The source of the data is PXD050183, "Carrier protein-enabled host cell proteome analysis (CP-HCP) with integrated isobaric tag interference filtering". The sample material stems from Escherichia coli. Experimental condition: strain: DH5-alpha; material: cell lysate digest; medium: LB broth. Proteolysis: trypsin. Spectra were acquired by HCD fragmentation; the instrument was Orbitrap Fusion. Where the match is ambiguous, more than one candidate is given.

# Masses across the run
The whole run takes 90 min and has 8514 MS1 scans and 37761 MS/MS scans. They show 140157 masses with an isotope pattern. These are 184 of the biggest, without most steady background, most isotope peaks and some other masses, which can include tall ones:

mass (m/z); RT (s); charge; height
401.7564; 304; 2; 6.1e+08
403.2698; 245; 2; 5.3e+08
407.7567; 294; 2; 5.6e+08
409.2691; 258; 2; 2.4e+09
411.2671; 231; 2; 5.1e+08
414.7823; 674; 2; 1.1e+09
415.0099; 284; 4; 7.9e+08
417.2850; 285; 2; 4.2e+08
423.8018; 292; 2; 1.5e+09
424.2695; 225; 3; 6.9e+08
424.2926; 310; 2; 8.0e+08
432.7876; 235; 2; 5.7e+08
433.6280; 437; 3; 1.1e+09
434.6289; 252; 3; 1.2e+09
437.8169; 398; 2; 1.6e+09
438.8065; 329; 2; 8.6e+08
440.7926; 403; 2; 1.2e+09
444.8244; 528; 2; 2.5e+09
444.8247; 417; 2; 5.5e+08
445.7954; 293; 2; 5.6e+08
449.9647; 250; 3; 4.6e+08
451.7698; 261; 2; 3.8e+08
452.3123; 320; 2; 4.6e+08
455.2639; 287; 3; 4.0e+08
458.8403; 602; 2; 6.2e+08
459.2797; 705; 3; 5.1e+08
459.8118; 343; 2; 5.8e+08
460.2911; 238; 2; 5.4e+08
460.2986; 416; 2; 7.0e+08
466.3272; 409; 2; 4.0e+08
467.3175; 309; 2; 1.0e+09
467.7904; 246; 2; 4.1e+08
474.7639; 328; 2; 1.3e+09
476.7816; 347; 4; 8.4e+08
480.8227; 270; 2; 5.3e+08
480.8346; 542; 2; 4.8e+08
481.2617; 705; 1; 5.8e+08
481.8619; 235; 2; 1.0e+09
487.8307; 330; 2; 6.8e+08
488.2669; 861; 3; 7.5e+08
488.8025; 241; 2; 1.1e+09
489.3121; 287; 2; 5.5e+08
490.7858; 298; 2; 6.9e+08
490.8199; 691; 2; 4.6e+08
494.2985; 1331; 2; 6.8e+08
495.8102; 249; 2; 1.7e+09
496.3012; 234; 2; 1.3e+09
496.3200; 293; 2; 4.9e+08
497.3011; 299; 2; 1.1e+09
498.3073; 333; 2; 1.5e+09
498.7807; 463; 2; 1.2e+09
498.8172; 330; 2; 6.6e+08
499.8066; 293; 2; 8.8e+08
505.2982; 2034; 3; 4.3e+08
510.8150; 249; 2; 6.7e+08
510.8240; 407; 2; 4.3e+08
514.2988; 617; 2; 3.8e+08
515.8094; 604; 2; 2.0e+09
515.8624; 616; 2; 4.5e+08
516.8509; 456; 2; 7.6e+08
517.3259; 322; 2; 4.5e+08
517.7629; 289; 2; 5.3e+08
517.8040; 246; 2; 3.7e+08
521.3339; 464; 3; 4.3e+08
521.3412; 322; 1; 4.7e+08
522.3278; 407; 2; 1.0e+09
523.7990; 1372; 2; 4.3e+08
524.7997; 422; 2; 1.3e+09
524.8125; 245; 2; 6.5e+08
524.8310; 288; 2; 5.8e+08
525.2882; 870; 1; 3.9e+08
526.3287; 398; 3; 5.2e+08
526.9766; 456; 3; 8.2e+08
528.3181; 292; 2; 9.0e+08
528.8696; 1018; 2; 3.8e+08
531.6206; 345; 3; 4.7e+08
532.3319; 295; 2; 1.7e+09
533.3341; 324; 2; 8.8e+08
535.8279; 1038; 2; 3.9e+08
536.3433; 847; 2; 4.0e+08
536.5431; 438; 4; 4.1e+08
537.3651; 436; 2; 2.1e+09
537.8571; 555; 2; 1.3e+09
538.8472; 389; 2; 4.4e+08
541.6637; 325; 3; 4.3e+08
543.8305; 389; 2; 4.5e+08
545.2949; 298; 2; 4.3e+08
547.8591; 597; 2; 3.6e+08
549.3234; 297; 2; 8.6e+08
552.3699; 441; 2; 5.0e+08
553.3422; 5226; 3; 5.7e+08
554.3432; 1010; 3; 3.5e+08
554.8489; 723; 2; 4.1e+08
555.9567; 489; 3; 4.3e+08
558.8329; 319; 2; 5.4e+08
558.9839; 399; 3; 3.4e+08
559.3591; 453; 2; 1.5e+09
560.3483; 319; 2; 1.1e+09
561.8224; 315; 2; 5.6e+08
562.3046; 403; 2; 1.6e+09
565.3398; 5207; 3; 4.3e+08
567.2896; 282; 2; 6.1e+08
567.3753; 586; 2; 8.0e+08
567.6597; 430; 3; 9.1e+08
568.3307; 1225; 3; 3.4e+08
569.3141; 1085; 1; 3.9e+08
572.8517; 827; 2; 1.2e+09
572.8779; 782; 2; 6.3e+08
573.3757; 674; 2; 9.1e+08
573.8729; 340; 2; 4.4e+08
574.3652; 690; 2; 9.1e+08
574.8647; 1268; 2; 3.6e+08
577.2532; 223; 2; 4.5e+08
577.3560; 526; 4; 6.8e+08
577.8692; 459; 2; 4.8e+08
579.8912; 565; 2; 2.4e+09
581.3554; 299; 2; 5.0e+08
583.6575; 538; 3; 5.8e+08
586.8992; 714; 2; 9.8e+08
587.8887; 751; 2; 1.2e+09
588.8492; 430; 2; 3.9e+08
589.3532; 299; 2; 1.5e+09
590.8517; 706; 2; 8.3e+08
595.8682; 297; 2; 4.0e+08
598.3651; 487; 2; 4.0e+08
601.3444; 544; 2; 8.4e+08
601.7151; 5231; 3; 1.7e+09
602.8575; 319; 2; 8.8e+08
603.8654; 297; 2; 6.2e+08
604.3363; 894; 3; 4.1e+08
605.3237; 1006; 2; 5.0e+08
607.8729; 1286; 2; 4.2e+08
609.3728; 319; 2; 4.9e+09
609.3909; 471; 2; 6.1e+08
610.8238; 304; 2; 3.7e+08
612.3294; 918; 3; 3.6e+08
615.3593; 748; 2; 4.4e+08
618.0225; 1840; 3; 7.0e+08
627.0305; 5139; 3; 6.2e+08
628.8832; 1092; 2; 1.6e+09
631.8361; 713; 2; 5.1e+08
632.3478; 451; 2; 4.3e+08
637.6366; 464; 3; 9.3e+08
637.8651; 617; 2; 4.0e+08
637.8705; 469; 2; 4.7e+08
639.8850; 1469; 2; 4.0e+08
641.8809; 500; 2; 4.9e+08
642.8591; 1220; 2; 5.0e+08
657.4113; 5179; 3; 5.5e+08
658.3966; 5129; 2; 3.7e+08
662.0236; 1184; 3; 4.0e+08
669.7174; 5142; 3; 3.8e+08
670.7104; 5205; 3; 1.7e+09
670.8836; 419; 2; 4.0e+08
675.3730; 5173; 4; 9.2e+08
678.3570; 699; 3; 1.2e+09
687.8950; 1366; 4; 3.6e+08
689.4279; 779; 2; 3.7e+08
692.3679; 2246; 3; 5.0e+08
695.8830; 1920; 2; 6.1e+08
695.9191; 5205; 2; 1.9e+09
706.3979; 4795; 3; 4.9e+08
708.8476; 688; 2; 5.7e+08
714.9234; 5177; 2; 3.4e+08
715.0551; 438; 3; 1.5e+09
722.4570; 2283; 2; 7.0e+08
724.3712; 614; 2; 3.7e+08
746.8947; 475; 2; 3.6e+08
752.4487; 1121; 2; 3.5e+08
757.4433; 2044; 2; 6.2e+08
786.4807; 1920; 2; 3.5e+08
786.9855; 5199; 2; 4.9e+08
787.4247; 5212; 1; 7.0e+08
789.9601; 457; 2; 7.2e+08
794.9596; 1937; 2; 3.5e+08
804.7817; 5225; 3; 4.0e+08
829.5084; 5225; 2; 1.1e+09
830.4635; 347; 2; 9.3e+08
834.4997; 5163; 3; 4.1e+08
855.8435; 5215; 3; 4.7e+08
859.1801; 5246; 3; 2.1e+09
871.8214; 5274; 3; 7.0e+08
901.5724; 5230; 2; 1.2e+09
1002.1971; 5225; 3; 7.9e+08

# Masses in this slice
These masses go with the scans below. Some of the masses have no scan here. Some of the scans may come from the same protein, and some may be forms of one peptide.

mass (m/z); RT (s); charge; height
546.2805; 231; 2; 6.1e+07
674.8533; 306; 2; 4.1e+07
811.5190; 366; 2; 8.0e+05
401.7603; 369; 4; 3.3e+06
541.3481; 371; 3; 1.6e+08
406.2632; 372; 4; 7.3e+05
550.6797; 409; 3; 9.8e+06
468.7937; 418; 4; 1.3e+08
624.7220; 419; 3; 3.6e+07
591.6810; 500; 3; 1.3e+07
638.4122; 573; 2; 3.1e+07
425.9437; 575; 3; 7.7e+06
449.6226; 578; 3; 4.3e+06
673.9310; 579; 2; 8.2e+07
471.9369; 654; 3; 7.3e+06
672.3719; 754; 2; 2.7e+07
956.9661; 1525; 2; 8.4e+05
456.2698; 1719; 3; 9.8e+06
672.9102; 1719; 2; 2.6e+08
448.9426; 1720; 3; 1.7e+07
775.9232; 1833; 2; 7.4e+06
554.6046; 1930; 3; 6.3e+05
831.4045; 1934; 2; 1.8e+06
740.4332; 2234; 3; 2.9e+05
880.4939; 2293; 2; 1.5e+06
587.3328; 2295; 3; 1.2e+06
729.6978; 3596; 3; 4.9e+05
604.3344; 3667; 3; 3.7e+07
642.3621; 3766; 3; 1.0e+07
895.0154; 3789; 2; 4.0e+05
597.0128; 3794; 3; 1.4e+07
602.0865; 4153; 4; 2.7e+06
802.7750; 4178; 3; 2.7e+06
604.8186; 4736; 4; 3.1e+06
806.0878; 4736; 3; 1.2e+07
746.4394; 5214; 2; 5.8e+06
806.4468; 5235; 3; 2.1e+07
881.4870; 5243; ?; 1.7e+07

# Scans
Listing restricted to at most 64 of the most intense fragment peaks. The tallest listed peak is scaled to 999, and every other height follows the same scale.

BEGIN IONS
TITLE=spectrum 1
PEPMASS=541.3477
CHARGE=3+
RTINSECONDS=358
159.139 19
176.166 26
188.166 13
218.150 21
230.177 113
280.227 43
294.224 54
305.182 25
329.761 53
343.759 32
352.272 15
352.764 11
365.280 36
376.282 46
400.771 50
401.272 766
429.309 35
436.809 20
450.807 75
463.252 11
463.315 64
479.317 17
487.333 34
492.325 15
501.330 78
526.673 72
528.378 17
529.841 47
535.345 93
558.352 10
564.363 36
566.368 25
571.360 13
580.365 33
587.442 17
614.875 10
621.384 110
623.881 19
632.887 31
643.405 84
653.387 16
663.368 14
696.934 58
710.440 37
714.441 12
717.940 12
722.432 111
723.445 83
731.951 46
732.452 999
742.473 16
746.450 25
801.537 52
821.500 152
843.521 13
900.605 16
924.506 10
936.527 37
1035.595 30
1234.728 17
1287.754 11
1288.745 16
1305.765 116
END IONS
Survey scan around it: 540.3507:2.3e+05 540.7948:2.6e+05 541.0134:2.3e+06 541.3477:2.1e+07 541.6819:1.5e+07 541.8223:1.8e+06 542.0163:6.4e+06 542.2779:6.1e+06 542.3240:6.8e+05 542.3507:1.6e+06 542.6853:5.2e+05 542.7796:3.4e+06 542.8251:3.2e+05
Peak labels: 401.272 (b3^2+), 821.500 (y6), 722.432 (y5), 621.384 (y4), 535.345 (precursor-H2O^3+), 501.330 (b5^2+), 450.807 (b4^2+), 463.315 (y2), 294.224 (b1^2+), 801.537 (b3), 529.841 (b6^2+), 376.282 (y1), 936.527 (y7), 564.363 (y3), 580.365 (b7^2+), 343.759 (b2^2+), 1035.595 (y8), 623.881 (b8^2+), 587.442 (b1), 900.605 (b4), 492.325 (b5-H2O^2+), 571.360 (b7-H2O^2+), 614.875 (b8-H2O^2+)
Best match: (+229.16)-K(+229.16)VDVTGTSK(+229.16) (prob. 99%)

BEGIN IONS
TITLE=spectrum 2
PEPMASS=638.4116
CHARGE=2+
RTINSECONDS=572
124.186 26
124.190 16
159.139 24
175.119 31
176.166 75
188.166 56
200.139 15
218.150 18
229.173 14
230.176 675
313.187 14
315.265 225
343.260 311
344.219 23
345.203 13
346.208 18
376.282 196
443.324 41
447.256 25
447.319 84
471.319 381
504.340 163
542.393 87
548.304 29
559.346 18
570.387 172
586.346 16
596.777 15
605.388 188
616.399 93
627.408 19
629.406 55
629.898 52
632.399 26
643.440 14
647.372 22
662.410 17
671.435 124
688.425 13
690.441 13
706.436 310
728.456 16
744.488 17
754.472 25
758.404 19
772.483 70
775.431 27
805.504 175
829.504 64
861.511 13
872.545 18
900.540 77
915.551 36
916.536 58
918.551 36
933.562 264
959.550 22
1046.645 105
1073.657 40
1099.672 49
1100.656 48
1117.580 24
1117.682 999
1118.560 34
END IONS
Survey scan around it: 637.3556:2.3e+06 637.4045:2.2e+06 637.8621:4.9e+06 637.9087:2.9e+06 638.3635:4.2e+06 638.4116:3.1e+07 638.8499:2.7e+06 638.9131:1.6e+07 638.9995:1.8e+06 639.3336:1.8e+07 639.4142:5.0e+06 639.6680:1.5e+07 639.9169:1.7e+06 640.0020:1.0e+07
Peak labels: 471.319 (b2), 343.260 (b1), 706.436 (y5), 933.562 (y7), 315.265 (a1), 376.282 (y1), 605.388 (y4), 805.504 (y6), 570.387 (b3), 504.340 (y3), 671.435 (b4), 542.393 (a3), 447.319 (y2), 900.540 (b7), 772.483 (b5), 829.504 (b6), 916.536 (y7-NH3), 629.406 (precursor-H2O^2+), 629.898 (precursor-NH3^2+), 443.324 (a2), 915.551 (y7-H2O), 754.472 (b5-H2O), 872.545 (a7), 744.488 (a5), 643.440 (a4), 345.203 (y5-NH3^2+), 688.425 (y5-H2O)
Best match: (+229.16)-IQVTTGAK(+229.16) (prob. 99%)

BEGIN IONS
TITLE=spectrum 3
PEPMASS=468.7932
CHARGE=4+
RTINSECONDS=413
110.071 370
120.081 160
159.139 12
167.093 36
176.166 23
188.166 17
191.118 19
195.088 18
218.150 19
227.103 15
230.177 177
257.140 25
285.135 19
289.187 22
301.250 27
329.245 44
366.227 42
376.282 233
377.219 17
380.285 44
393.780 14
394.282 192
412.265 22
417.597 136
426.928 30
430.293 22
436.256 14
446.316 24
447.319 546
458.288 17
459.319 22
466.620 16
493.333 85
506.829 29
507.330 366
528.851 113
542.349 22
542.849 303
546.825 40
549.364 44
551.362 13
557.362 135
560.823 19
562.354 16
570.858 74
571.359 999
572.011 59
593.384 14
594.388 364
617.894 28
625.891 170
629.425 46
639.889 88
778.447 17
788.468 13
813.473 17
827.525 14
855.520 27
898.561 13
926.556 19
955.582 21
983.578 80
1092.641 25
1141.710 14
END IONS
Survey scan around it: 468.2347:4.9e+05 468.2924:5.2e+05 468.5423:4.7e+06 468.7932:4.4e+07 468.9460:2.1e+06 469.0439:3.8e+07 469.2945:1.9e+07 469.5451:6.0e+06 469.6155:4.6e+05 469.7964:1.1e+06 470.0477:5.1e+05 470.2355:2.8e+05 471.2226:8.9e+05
Peak labels: 571.359 (b7^2+), 447.319 (y2), 110.071 (Imm-H), 507.330 (b5^2+), 594.388 (y3), 542.849 (b6^2+), 376.282 (y1), 394.282 (b3^2+), 120.081 (Imm-F), 639.889 (b8^2+), 329.245 (b1), 366.227 (y4^2+), 426.928 (b8^3+), 301.250 (a1), 430.293 (b2), 289.187 (y3-NH3^2+), 459.319 (int(TK(+229.16))), 562.354 (b7-H2O^2+), 1141.710 (b7), 788.468 (y5)
Best match: (+229.16)-VTK(+229.16)PEAGHFAK(+229.16) (prob. 99%)

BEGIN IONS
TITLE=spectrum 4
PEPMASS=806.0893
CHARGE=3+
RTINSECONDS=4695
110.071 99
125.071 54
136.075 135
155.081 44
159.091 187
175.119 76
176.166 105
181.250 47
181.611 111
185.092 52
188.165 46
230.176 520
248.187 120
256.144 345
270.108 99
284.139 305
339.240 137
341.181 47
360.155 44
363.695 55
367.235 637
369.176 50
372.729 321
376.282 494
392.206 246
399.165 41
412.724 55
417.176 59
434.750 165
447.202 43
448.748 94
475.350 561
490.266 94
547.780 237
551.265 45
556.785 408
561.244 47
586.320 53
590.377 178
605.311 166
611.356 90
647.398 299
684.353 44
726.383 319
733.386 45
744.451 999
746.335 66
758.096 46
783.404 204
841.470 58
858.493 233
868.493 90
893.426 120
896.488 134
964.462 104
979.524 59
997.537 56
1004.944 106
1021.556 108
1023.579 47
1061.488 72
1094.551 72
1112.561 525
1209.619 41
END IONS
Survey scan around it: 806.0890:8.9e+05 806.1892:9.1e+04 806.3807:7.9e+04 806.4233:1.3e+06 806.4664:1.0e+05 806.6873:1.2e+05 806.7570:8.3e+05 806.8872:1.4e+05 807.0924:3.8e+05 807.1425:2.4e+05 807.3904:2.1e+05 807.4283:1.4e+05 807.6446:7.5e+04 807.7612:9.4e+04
Peak labels: 744.451 (y5), 367.235 (b1), 475.350 (y2), 1112.561 (b8), 376.282 (y1), 556.785 (b8^2+), 256.144 (int(PW-CO)), 372.729 (y5^2+), 726.383 (b4), 284.139 (int(PW)), 647.398 (y4), 392.206 (b5^2+), 547.780 (b8-H2O^2+), 858.493 (y6), 783.404 (b5), 159.091 (Imm-W), 590.377 (y3), 605.311 (b9^2+), 339.240 (a1), 136.075 (Imm-Y), 896.488 (b6), 1021.556 (y7), 270.108 (int(PGD)), 110.071 (Imm-H), 448.748 (b6^2+), 490.266 (b7-H2O^2+), 868.493 (a6), 611.356 (b3), 1094.551 (b8-H2O), 979.524 (b7-H2O), 841.470 (y6-NH3), 997.537 (b7), 363.695 (b4^2+), 369.176 (int(PGDV)), 360.155 (int(PFD)), 155.081 (int(PG)), 447.202 (int(PWY)), 1209.619 (b9)
Best match: (+229.16)-HPFDGITDPWYNPGDVK(+229.16) (prob. 99%)

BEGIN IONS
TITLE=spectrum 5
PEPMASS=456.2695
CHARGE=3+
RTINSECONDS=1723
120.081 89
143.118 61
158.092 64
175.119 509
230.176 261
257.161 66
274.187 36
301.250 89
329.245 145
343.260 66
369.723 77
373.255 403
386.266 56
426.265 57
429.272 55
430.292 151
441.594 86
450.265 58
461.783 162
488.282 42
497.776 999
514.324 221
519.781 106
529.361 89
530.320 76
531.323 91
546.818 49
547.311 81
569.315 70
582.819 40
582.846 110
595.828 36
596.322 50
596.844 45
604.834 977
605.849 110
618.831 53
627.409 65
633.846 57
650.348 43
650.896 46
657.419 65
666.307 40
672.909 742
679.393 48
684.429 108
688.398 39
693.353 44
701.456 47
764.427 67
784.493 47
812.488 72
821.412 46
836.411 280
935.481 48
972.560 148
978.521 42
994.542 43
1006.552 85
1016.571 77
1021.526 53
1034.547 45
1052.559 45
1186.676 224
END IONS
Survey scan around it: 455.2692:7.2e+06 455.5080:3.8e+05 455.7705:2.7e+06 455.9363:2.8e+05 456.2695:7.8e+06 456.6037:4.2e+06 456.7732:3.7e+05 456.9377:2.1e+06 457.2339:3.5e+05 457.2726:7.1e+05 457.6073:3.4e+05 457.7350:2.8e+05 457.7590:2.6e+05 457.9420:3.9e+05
Peak labels: -
Best match: no peptide assigned

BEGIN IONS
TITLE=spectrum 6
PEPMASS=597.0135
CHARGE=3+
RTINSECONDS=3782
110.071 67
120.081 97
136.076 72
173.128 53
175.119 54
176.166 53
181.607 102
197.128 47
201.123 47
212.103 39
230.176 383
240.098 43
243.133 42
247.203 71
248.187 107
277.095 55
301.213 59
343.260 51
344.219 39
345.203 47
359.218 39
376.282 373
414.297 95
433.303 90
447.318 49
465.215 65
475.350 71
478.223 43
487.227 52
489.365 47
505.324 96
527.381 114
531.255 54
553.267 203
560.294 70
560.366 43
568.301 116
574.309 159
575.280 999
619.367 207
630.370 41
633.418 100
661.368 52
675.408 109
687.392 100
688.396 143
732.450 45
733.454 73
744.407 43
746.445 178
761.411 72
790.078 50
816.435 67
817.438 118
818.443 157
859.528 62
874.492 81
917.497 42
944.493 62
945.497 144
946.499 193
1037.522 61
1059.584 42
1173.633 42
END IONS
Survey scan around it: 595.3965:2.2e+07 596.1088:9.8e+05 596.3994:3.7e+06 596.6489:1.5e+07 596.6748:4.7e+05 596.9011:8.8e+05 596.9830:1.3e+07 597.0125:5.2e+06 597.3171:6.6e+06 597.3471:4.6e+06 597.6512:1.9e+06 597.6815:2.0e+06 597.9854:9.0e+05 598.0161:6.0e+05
Peak labels: 376.282 (y1), 619.367 (y3), 574.309 (b3), 687.392 (b4), 505.324 (y2), 816.435 (b5), 944.493 (b6), 732.450 (y4), 344.219 (b1)
Best match: (+229.16)-NTELEQLINEK(+229.16) (prob. 99%)

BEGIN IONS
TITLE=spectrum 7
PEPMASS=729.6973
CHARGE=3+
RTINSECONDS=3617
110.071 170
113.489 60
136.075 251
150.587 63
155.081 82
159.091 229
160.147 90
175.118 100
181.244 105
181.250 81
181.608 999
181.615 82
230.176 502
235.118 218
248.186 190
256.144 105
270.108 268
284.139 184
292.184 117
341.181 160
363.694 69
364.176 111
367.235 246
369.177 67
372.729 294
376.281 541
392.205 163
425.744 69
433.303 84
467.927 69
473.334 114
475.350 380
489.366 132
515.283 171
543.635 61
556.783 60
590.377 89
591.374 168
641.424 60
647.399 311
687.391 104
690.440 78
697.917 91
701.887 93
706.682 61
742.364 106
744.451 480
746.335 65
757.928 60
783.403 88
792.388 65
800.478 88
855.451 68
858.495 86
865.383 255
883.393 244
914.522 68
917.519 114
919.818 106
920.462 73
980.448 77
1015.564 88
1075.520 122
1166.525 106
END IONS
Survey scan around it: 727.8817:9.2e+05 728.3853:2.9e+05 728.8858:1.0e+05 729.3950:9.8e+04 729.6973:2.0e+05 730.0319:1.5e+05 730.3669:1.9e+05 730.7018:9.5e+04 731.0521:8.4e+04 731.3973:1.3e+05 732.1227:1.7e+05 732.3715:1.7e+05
Relative to scan 4, this peptide measures about 229.18 Da lighter. Recurring here: that scan's y1, y2, y3, y4, y5, y5^2+ and y6. Shifted by that mass: that scan's b8 to 883.393, b9 to 980.448.
Peak labels: 376.281 (y1), 744.451 (y5), 475.350 (y2), 647.399 (y4), 372.729 (y5^2+), 270.108 (int(PGD)), 865.383 (b8-H2O), 136.075 (Imm-Y), 883.393 (b8), 159.091 (Imm-W), 235.118 (b2), 110.071 (Imm-H), 364.176 (b3-H2O), 1166.525 (b10), 590.377 (y3), 858.495 (y6), 980.448 (b9), 369.177 (int(PGDV))
Best match: HPFDGITDPWYNPGDVK(+229.16) (prob. 99%)

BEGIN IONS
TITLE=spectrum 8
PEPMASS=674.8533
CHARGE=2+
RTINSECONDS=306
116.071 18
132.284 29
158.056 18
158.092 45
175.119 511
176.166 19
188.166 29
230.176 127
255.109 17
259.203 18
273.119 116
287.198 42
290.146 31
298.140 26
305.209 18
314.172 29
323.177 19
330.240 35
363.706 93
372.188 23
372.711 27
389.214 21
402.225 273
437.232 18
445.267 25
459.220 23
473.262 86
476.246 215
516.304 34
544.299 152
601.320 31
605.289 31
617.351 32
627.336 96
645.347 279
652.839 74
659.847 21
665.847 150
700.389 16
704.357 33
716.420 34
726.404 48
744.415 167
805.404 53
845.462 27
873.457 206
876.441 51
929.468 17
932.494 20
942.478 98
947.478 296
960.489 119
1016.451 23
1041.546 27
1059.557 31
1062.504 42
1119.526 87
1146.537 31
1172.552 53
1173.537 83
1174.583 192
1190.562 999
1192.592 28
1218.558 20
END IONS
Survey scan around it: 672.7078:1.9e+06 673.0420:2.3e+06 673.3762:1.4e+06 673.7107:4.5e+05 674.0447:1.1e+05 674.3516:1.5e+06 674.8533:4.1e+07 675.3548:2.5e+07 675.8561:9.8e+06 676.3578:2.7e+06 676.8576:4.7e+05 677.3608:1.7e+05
Peak labels: 175.119 (y1), 947.478 (y9), 645.347 (b5), 402.225 (b2), 476.246 (y4), 873.457 (b7), 1174.583 (b10), 744.415 (b6), 544.299 (b4), 665.847 (precursor-H2O^2+), 960.489 (b8), 273.119 (y2-NH3), 942.478 (b8-H2O), 627.336 (b5-H2O), 473.262 (b3), 805.404 (y7), 876.441 (y8), 726.404 (b6-H2O), 158.092 (y1-NH3), 1062.504 (y10), 704.357 (y6), 605.289 (y5), 290.146 (y2), 1059.557 (b9), 845.462 (a7), 1041.546 (b9-H2O), 445.267 (a3), 372.188 (y3-NH3), 459.220 (y4-NH3), 389.214 (y3), 932.494 (a8), 929.468 (y9-H2O)
Best match: (+229.16)-GDAATVESVDR (prob. 99%)

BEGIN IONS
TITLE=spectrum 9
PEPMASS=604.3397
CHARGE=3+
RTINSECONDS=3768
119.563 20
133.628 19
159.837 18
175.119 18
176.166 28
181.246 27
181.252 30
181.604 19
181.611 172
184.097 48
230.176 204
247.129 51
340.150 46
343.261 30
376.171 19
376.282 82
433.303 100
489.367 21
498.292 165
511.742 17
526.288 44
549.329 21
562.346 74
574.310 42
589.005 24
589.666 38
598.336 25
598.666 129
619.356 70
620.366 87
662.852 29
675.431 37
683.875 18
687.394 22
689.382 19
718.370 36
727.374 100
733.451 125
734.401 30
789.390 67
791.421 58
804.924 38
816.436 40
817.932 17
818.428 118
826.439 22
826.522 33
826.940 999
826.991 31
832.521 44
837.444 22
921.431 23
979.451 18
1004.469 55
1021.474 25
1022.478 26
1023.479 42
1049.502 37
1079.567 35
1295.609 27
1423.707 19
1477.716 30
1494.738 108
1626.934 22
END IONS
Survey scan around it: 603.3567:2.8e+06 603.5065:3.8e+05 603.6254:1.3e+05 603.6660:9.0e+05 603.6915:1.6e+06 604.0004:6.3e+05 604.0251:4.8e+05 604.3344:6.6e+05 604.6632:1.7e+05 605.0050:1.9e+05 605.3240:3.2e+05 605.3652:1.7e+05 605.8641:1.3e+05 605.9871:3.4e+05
Peak labels: 498.292 (y6^2+), 598.666 (precursor-NH3^3+), 376.282 (y1), 619.356 (y8^2+), 574.310 (b3), 816.436 (b5), 734.401 (y10^2+), 598.336 (precursor-H2O^3+), 687.394 (b4), 683.875 (y9^2+)
Best match: (+229.16)-NTELEQLINEK(+229.16) with a sodium ion in place of a proton (+21.982 Da); the site is not settled (prob. 45%)

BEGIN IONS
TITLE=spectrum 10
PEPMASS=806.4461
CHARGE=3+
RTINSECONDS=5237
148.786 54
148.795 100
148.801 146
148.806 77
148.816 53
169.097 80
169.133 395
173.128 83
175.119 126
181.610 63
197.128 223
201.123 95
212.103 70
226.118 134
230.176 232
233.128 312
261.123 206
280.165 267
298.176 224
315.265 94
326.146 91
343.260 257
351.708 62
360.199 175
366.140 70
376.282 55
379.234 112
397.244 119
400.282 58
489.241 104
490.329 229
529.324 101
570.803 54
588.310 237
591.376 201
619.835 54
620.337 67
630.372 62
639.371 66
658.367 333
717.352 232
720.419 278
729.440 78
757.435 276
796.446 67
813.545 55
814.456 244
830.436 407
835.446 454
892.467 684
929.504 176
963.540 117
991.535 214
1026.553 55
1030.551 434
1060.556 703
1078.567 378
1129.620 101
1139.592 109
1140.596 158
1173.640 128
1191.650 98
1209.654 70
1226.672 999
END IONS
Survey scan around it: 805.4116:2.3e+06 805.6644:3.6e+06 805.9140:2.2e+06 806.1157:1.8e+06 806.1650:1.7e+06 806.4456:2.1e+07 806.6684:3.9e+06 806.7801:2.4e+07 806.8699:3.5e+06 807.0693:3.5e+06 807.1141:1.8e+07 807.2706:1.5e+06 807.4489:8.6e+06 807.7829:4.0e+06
Peak labels: 1226.672 (y11), 1060.556 (b8-H2O), 892.467 (b6), 835.446 (b5), 1030.551 (y9), 830.436 (y7), 169.133 (int(PV-CO)), 1078.567 (b8), 720.419 (b4), 280.165 (int(SIP-H2O)), 588.310 (y5), 717.352 (y6), 298.176 (int(SIP)), 197.128 (int(PV)), 991.535 (b7), 929.504 (y8), 360.199 (y3), 1173.640 (b9-H2O), 175.119 (y1), 397.244 (int(VSIP)), 963.540 (a7), 489.241 (y4), 1129.620 (y10), 1191.650 (b9), 201.123 (int(SI)), 173.128 (int(SI-CO)), 1209.654 (y11-NH3), 639.371 (int(PVTVIE))
Best match: (+229.16)-IFTEDGVSIPVTVIEVEANR (prob. 99%)

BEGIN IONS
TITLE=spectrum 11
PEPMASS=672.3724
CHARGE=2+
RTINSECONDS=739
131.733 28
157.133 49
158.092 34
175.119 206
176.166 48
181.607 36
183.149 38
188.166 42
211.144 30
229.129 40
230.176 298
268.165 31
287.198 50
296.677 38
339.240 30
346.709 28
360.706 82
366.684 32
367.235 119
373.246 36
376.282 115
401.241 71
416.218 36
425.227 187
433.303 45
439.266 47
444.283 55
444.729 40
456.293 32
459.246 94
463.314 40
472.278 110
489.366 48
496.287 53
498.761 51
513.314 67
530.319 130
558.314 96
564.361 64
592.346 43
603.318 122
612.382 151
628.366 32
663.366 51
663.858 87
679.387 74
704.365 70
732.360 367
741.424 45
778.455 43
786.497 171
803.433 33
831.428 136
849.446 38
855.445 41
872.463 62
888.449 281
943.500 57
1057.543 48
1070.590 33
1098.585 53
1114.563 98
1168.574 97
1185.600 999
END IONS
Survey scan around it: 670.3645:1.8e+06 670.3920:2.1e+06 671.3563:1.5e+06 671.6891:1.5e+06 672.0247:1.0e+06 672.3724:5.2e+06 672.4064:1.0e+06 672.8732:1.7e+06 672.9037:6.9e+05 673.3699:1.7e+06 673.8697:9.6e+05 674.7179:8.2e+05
Peak labels: 732.360 (b5), 888.449 (b7), 175.119 (y1), 612.382 (y6), 831.428 (b6), 603.318 (b4), 367.235 (int(VGPL)), 472.278 (b3), 663.858 (precursor-NH3^2+), 401.241 (b2), 513.314 (y5), 872.463 (y8), 943.500 (y9), 444.283 (a3), 496.287 (y5-NH3), 1098.585 (b9), 663.366 (precursor-H2O^2+), 1057.543 (y10), 439.266 (y4-NH3), 741.424 (y7), 855.445 (y8-NH3), 229.129 (y2-NH3), 373.246 (a2), 158.092 (y1-NH3), 1070.590 (a9), 803.433 (a6), 456.293 (y4), 268.165 (int(GPL))
Best match: (+229.16)-GNAMEVGPLAR (prob. 99%)

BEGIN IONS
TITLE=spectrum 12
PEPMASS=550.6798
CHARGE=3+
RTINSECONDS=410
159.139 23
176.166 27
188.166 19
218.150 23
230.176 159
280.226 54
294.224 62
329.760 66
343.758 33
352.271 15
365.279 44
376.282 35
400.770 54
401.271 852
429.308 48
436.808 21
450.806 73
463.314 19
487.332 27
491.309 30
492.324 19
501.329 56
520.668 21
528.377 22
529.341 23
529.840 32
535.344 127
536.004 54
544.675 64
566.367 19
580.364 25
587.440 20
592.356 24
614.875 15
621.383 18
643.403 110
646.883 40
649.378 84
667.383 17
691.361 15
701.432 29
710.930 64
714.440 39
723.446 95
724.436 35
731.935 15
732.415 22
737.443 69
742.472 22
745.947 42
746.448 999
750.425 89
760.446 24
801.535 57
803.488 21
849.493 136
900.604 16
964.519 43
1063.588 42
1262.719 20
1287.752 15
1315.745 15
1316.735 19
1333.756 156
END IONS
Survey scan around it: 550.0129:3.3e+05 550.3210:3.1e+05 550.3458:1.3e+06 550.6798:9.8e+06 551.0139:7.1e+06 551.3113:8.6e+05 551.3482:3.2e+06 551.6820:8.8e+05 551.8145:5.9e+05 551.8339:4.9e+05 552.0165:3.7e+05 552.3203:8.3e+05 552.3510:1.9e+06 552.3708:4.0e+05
Compared with scan 1, the neutral mass is about 28.00 Da heavier. The peaks in common include that scan's b3, b3^2+, b4, b4^2+, b5^2+, b6^2+, b7^2+ and y1. Moved by the same mass: that scan's y2 to 491.309, y3 to 592.356, y4 to 649.378, y5 to 750.425, y6 to 849.493.
Peak labels: 401.271 (b3^2+), 849.493 (y6), 750.425 (y5), 649.378 (y4), 450.806 (b4^2+), 544.675 (precursor-H2O^3+), 294.224 (b1^2+), 801.535 (b3), 501.329 (b5^2+), 964.519 (y7), 1063.588 (y8), 376.282 (y1), 343.758 (b2^2+), 529.840 (b6^2+), 491.309 (y2), 580.364 (b7^2+), 592.356 (y3), 732.415 (y5-H2O), 587.440 (b1), 492.324 (b5-H2O^2+), 900.604 (b4)
Best match: (+229.16)-K(+229.16)VDVTGTS(+27.99)K(+229.16) (prob. 80%); (+229.16)-K(+229.16)VDVTGT(+27.99)SK(+229.16) (prob. 10%)

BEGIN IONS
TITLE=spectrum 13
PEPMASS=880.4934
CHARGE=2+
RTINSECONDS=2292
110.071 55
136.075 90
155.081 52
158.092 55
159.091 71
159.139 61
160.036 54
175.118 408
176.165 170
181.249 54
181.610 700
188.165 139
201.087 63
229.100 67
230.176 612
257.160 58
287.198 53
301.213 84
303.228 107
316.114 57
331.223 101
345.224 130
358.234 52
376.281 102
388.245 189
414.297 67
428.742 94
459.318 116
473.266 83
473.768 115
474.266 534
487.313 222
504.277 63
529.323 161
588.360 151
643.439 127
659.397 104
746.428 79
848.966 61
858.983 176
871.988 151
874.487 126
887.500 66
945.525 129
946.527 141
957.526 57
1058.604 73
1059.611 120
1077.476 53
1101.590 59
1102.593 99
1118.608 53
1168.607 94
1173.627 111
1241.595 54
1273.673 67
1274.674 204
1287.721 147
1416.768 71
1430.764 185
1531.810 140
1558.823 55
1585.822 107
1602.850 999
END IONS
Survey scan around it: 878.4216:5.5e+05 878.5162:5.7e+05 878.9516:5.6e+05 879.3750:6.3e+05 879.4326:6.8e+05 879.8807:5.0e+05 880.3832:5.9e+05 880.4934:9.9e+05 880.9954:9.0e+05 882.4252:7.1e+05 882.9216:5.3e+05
Peak labels: 474.266 (y4), 175.118 (y1), 487.313 (b3), 388.245 (b2), 871.988 (precursor-NH3^2+), 588.360 (b4), 946.527 (b8 isotope), 345.224 (y3), 945.525 (b8), 874.487 (b7), 459.318 (a3), 303.228 (a1), 659.397 (b5), 331.223 (b1), 746.428 (b6), 1058.604 (b9), 1273.673 (y12), 1101.590 (y10), 257.160 (y2-NH3), 316.114 (int(DEA)), 158.092 (y1-NH3)
Best match: (+229.16)-TGVTASQALLDEAVR (prob. 99%)

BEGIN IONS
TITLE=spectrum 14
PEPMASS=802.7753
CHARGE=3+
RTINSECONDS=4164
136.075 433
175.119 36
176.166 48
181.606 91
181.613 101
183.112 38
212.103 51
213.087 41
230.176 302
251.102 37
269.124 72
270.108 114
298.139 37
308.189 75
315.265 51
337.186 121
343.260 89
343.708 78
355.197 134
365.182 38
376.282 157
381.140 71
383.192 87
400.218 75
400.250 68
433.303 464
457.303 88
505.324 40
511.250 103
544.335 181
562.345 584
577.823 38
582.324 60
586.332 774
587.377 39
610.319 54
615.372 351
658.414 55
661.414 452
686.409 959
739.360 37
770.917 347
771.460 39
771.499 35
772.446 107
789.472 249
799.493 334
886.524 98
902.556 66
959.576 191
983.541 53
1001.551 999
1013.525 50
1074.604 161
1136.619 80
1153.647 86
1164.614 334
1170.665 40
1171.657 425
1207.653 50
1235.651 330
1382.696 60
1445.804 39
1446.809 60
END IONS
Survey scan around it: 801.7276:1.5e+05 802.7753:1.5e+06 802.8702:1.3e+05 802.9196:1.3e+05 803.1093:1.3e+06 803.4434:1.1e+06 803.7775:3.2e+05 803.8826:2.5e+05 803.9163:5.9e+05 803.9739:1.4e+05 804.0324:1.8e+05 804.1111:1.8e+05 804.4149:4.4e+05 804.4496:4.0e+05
Peak labels: 1001.551 (b8), 686.409 (b5), 586.332 (y9^2+), 562.345 (y3), 433.303 (y2), 661.414 (y4), 136.075 (Imm-Y), 1171.657 (y9), 615.372 (b4), 1164.614 (b9), 799.493 (b6), 1235.651 (b10), 789.472 (y5), 959.576 (y7), 544.335 (b3), 1074.604 (y8), 376.282 (y1), 270.108 (int(PN(+0.98)G)), 772.446 (y5-NH3), 886.524 (b7), 343.260 (b1), 457.303 (b2), 383.192 (int(PN(+0.98)GL)), 1153.647 (y9-H2O), 1136.619 (a9), 902.556 (y6), 658.414 (a5), 610.319 (int(PN(+0.98)GLQV)), 983.541 (b8-H2O), 315.265 (a1), 1207.653 (a10), 213.087 (int(PN(+0.98))), 771.460 (y5-H2O), 587.377 (a4), 577.823 (y9-NH3^2+), 771.499 (a6)
Best match: (+229.16)-LNSAAISDYAPN(+0.98)GLQVEGK(+229.16) (prob. 99%)

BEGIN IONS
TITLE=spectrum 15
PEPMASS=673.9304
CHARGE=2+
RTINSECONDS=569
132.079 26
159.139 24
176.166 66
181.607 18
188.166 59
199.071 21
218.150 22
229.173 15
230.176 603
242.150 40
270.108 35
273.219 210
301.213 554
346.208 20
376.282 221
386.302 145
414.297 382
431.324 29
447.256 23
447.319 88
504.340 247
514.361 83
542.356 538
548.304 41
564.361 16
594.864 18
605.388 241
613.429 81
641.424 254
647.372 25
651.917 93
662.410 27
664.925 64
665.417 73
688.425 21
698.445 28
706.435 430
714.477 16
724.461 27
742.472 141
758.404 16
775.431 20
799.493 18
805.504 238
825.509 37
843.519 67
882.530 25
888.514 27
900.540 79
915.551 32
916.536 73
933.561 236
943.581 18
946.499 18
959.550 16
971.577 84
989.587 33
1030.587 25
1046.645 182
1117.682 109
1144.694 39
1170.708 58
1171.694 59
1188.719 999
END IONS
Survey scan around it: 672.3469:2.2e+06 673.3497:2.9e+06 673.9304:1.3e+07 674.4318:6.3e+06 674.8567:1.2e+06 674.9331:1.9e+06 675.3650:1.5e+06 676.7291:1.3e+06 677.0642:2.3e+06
Against scan 2, this peptide measures about 71.04 Da heavier. Recurring here: scan 2's y1, y2, y3, y4, y5, y6 and y7. Shifted by that mass: scan 2's b1 to 414.297 (b2 here), b2 to 542.356 (b3 here), b3 to 641.424 (b4 here), b4 to 742.472 (b5 here), b5 to 843.519 (b6 here).
Peak labels: 301.213 (b1), 542.356 (b3), 706.435 (y5), 414.297 (b2), 641.424 (b4), 504.340 (y3), 605.388 (y4), 805.504 (y6), 933.561 (y7), 376.282 (y1), 273.219 (a1), 1046.645 (y8), 386.302 (a2), 742.472 (b5), 447.319 (y2), 971.577 (b8), 514.361 (a3), 613.429 (a4), 900.540 (b7), 916.536 (y7-NH3), 665.417 (precursor-NH3^2+), 843.519 (b6), 664.925 (precursor-H2O^2+), 242.150 (int(IQ)), 825.509 (b6-H2O), 915.551 (y7-H2O), 724.461 (b5-H2O), 882.530 (b7-H2O), 688.425 (y5-H2O), 943.581 (a8), 714.477 (a5)
Best match: (+229.16)-AIQVTTGAK(+229.16) (prob. 99%)

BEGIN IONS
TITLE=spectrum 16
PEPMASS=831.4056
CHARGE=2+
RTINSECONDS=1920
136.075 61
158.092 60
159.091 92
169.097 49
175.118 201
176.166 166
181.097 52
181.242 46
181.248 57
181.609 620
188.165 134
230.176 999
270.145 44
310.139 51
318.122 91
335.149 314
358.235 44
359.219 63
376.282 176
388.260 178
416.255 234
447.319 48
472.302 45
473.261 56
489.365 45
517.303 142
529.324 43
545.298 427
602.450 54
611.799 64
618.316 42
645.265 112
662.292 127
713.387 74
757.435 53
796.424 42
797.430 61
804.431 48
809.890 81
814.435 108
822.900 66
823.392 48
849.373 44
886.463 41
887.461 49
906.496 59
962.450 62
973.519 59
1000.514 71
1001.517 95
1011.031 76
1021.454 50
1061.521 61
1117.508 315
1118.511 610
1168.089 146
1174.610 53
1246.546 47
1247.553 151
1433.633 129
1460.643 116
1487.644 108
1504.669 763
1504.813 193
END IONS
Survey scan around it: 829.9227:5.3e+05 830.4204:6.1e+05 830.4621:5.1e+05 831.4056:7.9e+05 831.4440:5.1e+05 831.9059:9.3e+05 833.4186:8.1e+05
Peak labels: 545.298 (b2), 1117.508 (y9), 335.149 (y2), 416.255 (b1), 175.118 (y1), 388.260 (a1), 517.303 (a2), 662.292 (y5), 645.265 (y5-NH3), 814.435 (b5), 159.091 (Imm-W), 318.122 (y2-NH3), 713.387 (b4), 1000.514 (b6), 822.900 (precursor-NH3^2+), 158.092 (y1-NH3), 1246.546 (y10), 270.145 (int(PAT)), 796.424 (b5-H2O)
Best match: (+229.16)-WEPATWPTEC(+57.02)R (prob. 99%)

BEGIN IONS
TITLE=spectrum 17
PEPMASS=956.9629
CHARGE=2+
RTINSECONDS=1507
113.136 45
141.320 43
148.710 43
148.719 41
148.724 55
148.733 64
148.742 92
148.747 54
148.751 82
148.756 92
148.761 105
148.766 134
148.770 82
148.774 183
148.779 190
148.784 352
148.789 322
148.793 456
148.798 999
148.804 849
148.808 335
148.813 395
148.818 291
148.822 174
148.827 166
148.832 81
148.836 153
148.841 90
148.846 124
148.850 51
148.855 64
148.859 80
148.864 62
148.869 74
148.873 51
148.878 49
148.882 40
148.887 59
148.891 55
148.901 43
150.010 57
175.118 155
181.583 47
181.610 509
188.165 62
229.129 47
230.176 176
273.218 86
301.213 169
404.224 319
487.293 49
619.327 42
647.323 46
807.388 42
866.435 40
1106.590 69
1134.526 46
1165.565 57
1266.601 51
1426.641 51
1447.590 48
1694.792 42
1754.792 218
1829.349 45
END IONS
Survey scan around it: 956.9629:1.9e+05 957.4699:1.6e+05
Peak labels: 404.224 (y4), 301.213 (b1), 175.118 (y1), 1165.565 (y12), 1426.641 (y14), 1266.601 (y13), 487.293 (b2), 229.129 (y2-NH3), 647.323 (b3), 1134.526 (b9), 619.327 (a3), 866.435 (y8)
Best match: (+229.16)-AWC(+57.02)TGGGQSFIDSAAR (prob. 90%)

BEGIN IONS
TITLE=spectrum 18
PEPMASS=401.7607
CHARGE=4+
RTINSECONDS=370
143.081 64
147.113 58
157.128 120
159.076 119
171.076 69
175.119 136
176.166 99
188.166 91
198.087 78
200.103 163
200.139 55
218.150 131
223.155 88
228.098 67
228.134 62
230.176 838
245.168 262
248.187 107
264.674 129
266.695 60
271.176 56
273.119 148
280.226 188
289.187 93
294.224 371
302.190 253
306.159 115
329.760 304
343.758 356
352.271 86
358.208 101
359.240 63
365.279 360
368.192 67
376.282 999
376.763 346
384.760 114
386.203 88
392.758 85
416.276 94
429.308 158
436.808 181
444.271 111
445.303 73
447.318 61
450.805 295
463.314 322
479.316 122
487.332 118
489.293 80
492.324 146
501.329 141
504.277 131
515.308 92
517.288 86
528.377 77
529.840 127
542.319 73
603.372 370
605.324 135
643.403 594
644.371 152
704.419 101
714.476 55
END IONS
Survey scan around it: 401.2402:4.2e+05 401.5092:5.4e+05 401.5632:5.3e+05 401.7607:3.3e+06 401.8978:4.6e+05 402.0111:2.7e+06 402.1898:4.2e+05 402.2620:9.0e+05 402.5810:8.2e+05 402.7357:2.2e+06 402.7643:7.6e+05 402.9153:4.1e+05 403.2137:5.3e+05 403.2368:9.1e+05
Relative to scan 1, this peptide measures about 18.01 Da lighter. The peaks in common include scan 1's b1^2+, b2^2+, b4^2+, b5^2+, b6^2+, y1 and y2. Shifted by that mass: scan 1's y4 to 603.372, y5 to 704.419.
Peak labels: 376.282 (y1), 294.224 (b1^2+), 603.372 (y4), 343.758 (b2^2+), 463.314 (y2), 450.805 (b4^2+), 302.190 (y4^2+), 492.324 (b5-H2O^2+), 501.329 (b5^2+), 264.674 (y3-H2O^2+), 529.840 (b6^2+), 704.419 (y5), 223.155 (y2-H2O^2+), 392.758 (b3-NH3^2+), 445.303 (y2-H2O)
Best match: (+229.16)-K(+229.16)VDVTGT(-18.01)SK(+229.16) (prob. 80%); (+229.16)-K(+229.16)VDVTGTS(-18.01)K(+229.16) (prob. 10%)

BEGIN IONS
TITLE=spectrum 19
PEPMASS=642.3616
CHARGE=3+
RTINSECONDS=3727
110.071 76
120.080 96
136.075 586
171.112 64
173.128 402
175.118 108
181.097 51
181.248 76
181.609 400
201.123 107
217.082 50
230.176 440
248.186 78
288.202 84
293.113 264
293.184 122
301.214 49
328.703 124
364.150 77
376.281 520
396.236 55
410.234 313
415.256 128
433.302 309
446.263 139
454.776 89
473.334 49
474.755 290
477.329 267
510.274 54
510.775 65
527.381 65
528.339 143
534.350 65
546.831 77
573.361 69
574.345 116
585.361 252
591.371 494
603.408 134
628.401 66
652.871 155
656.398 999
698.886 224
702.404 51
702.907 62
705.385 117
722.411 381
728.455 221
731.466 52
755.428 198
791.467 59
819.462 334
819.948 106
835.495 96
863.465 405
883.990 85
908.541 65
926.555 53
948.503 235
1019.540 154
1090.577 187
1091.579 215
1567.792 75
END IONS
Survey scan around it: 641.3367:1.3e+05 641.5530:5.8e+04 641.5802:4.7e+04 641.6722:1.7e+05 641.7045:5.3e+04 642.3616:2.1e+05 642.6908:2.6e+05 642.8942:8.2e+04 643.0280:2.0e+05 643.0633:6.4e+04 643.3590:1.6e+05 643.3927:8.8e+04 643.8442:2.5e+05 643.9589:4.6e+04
Peak labels: 656.398 (b5), 136.075 (Imm-Y), 376.281 (y1), 591.371 (y3), 722.411 (y4), 819.462 (b6), 477.329 (y2), 585.361 (b4), 948.503 (b7), 1091.579 (b9 isotope), 1090.577 (b9), 1019.540 (b8), 528.339 (b3), 415.256 (b2), 705.385 (y4-NH3), 574.345 (y3-NH3), 819.948 (y13^2+), 835.495 (y5), 573.361 (y3-H2O), 628.401 (a5), 171.112 (int(IG)), 791.467 (a6)
Best match: (+229.16)-GQIGAYEAALMNTK(+229.16) (prob. 99%)

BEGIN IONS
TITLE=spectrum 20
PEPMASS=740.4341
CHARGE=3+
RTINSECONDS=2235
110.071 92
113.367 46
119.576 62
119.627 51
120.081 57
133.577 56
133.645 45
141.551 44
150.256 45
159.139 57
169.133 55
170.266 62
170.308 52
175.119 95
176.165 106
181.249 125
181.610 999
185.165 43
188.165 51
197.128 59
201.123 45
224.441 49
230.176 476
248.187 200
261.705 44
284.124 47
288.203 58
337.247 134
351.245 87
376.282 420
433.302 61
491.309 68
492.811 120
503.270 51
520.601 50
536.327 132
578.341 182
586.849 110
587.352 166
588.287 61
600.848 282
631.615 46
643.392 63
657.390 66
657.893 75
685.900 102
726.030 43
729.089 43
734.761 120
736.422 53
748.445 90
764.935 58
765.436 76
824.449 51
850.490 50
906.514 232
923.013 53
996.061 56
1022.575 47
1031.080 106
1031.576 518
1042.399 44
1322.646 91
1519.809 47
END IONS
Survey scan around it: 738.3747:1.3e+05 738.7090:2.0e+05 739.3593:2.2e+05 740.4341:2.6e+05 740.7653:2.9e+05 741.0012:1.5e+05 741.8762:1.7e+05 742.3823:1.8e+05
Peak labels: 376.282 (y1), 600.848 (b6^2+), 906.514 (y7), 578.341 (y3), 536.327 (b5^2+), 734.761 (precursor-NH3^3+), 492.811 (b4^2+), 685.900 (b8^2+), 748.445 (y5), 351.245 (b2^2+), 765.436 (b10^2+ isotope), 657.893 (b7^2+ isotope), 491.309 (y2), 657.390 (b7^2+), 764.935 (b10^2+), 736.422 (b9^2+)
Best match: (+229.16)-NK(+229.16)PWSEIGTGLSDK(+229.16) (prob. 99%)

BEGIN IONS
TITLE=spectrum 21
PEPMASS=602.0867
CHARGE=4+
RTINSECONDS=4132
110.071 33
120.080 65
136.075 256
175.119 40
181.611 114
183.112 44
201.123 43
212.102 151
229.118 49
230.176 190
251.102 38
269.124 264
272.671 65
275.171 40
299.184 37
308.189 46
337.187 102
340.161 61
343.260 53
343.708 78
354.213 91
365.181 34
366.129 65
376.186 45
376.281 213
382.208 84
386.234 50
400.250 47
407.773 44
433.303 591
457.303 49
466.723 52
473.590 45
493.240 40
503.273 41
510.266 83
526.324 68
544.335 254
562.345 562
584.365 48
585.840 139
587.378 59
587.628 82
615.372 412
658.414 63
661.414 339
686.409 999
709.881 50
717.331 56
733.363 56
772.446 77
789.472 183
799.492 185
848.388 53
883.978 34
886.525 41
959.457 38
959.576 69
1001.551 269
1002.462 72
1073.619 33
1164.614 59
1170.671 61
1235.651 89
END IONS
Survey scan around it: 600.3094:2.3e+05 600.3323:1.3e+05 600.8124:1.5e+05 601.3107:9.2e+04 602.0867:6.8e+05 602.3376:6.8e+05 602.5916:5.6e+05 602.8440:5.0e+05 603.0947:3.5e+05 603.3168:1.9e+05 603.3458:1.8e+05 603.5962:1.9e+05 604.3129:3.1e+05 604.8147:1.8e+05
Against scan 14, the neutral mass is about 0.99 Da lighter. Recurring here: that scan's b9, b10, y1, y2, y3, y4, y5 and y7. Moved by the same mass, divided by the ion's charge: scan 14's y8 to 1073.619, y9 to 1170.671, y9^2+ to 585.840.
Peak labels: 686.409 (b5), 433.303 (y2), 562.345 (y3), 615.372 (b4), 661.414 (y4), 1001.551 (b8), 269.124 (int(PNG)), 136.075 (Imm-Y), 544.335 (b3), 376.281 (y1), 799.492 (b6), 789.472 (y5), 212.102 (int(PN)), 585.840 (y9^2+), 1235.651 (b10), 382.208 (int(PNGL)), 772.446 (y5-NH3), 959.576 (y7), 526.324 (b3-H2O), 272.671 (y3-H2O^2+), 658.414 (a5), 1170.671 (y9), 340.161 (int(APNG)), 587.378 (a4), 1164.614 (b9), 343.260 (b1), 386.234 (y5-H2O^2+), 457.303 (b2), 229.118 (int(VE)), 183.112 (int(IS-H2O)), 201.123 (int(IS)), 886.525 (b7), 1073.619 (y8)
Best match: (+229.16)-LNSAAISDYAPNGLQVEGK(+229.16) (prob. 99%)

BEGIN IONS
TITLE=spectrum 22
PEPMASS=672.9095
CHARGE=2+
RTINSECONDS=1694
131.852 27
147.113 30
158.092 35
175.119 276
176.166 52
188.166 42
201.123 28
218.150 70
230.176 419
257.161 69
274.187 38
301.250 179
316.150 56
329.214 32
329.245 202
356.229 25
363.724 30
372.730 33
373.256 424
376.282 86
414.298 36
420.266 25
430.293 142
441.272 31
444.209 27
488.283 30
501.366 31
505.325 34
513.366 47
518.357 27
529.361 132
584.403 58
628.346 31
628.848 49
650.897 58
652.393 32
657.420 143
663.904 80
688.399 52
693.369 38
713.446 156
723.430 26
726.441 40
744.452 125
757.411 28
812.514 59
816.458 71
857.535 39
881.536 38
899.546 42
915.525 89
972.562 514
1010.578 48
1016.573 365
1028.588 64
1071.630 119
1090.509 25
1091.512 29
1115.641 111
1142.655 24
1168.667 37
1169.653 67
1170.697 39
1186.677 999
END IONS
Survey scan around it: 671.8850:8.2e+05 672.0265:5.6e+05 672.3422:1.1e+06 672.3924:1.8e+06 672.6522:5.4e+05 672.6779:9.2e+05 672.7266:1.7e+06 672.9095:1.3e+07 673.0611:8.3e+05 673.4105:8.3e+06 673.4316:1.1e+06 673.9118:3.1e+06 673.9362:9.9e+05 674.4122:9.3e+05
Peak labels: 972.562 (b7), 373.256 (y3), 1016.573 (y9), 175.119 (y1), 329.245 (b1), 657.420 (b4), 430.293 (b2), 529.361 (b3), 744.452 (b5), 1071.630 (b8), 915.525 (y8), 663.904 (precursor-H2O^2+), 816.458 (y7), 257.161 (y2-NH3), 316.150 (int(SLD)), 688.399 (y6), 726.441 (b5-H2O), 1170.697 (b9), 857.535 (b6), 274.187 (y2), 158.092 (y1-NH3), 501.366 (a3), 488.283 (y4), 201.123 (int(TV)), 444.209 (int(QSLD)), 356.229 (y3-NH3)
Best match: (+229.16)-VTVQSLDVVR (prob. 99%)

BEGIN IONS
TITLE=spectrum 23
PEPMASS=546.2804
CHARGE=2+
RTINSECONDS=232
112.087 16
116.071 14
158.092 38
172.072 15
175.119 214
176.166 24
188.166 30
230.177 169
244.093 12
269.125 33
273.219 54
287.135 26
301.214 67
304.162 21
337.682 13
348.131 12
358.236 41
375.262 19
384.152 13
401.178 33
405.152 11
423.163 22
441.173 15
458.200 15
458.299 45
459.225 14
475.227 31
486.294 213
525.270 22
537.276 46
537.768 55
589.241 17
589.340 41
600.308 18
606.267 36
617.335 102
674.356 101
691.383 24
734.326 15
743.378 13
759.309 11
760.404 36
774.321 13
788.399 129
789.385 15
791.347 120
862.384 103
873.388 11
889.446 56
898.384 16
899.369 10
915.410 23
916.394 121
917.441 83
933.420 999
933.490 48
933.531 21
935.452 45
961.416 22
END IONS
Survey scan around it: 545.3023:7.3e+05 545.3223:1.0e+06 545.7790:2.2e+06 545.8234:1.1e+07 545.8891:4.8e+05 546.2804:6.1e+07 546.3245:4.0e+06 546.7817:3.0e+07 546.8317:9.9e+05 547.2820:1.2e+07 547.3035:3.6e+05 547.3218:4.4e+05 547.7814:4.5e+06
Peak labels: 175.119 (y1), 486.294 (b3), 788.399 (b6), 791.347 (y7), 617.335 (b4), 674.356 (b5), 917.441 (b7), 889.446 (a7), 537.768 (precursor-NH3^2+), 537.276 (precursor-H2O^2+), 458.299 (a3), 589.340 (a4), 358.236 (b2), 158.092 (y1-NH3), 760.404 (a6), 606.267 (y5), 401.178 (y3-NH3), 475.227 (y4), 287.135 (y2-NH3), 304.162 (y2), 600.308 (b4-NH3), 589.241 (y5-NH3), 112.087 (Imm-R-NH3), 458.200 (y4-NH3), 734.326 (y6), 774.321 (y7-NH3)
Best match: (+229.16)-AGQMGNER (prob. 99%)

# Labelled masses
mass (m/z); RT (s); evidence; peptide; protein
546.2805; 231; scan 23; (+229.16)-AGQMGNER; rplC
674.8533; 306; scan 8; (+229.16)-GDAATVESVDR; hyaB
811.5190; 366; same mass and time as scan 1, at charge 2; (+229.16)-K(+229.16)VDVTGTSK(+229.16); rplC
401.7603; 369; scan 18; (+229.16)-K(+229.16)VDVTGT(-18.01)SK(+229.16) (site uncertain); rplC
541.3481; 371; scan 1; (+229.16)-K(+229.16)VDVTGTSK(+229.16); rplC
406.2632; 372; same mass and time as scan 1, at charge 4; (+229.16)-K(+229.16)VDVTGTSK(+229.16); rplC
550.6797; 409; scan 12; (+229.16)-K(+229.16)VDVTGTS(+27.99)K(+229.16) (site uncertain); rplC
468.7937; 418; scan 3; (+229.16)-VTK(+229.16)PEAGHFAK(+229.16); rplC
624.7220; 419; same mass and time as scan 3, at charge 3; (+229.16)-VTK(+229.16)PEAGHFAK(+229.16); rplC
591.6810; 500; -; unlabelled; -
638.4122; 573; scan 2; (+229.16)-IQVTTGAK(+229.16); rplC
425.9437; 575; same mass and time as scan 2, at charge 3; (+229.16)-IQVTTGAK(+229.16); rplC
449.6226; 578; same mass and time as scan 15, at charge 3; (+229.16)-AIQVTTGAK(+229.16); rplC
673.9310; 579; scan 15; (+229.16)-AIQVTTGAK(+229.16); rplC
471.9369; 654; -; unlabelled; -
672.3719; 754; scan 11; (+229.16)-GNAMEVGPLAR; hyaB
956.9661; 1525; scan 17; (+229.16)-AWC(+57.02)TGGGQSFIDSAAR; ybgI
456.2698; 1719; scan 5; unlabelled; -
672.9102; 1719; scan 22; (+229.16)-VTVQSLDVVR; rplC
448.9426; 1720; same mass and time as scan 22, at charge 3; (+229.16)-VTVQSLDVVR; rplC
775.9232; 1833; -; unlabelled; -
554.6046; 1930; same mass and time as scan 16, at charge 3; (+229.16)-WEPATWPTEC(+57.02)R; hyaB
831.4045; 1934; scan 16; (+229.16)-WEPATWPTEC(+57.02)R; hyaB
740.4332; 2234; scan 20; (+229.16)-NK(+229.16)PWSEIGTGLSDK(+229.16); hyaB
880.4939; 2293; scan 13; (+229.16)-TGVTASQALLDEAVR; ybgI
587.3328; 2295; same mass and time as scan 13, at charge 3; (+229.16)-TGVTASQALLDEAVR; ybgI
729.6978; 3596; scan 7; HPFDGITDPWYNPGDVK(+229.16); hyaB
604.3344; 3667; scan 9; (+229.16)-NTELEQLINEK(+229.16) with a sodium ion in place of a proton (+21.982 Da) (unlocalised) (only a guess); ybgI, if the peptide is right
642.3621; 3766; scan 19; (+229.16)-GQIGAYEAALMNTK(+229.16); hyaB
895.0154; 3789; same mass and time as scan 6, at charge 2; (+229.16)-NTELEQLINEK(+229.16); ybgI
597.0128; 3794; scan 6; (+229.16)-NTELEQLINEK(+229.16); ybgI
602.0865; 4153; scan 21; (+229.16)-LNSAAISDYAPNGLQVEGK(+229.16); ybgI
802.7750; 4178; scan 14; (+229.16)-LNSAAISDYAPN(+0.98)GLQVEGK(+229.16); ybgI
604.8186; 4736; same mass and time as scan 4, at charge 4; (+229.16)-HPFDGITDPWYNPGDVK(+229.16); hyaB
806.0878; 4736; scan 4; (+229.16)-HPFDGITDPWYNPGDVK(+229.16); hyaB
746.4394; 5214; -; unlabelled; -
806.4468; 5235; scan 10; (+229.16)-IFTEDGVSIPVTVIEVEANR; rplC
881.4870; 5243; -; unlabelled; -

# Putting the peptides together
- Scans 1, 2, 3, 10, 12, 15, 18, 22 and 23: 7 peptides of Large ribosomal subunit protein uL3 (rplC, P60440). These scans cover residues 14-33, 47-55, 60-70, 106-114 and 162-179 of its 209 residues.
- Scans 4, 7, 8, 11, 16, 19 and 20: 6 peptides of Hydrogenase-1 large chain (hyaB, P0ACD8). These scans cover residues 286-299, 364-380, 405-415, 423-433, 490-500 and 543-556 of its 597 residues.
- Scans 6, 13, 14, 17 and 21: 4 peptides of GTP cyclohydrolase 1 type 2 homolog (ybgI, P0AFP8). These scans cover residues 3-32, 40-54 and 169-184 of its 247 residues. Scan 9 may belong here too.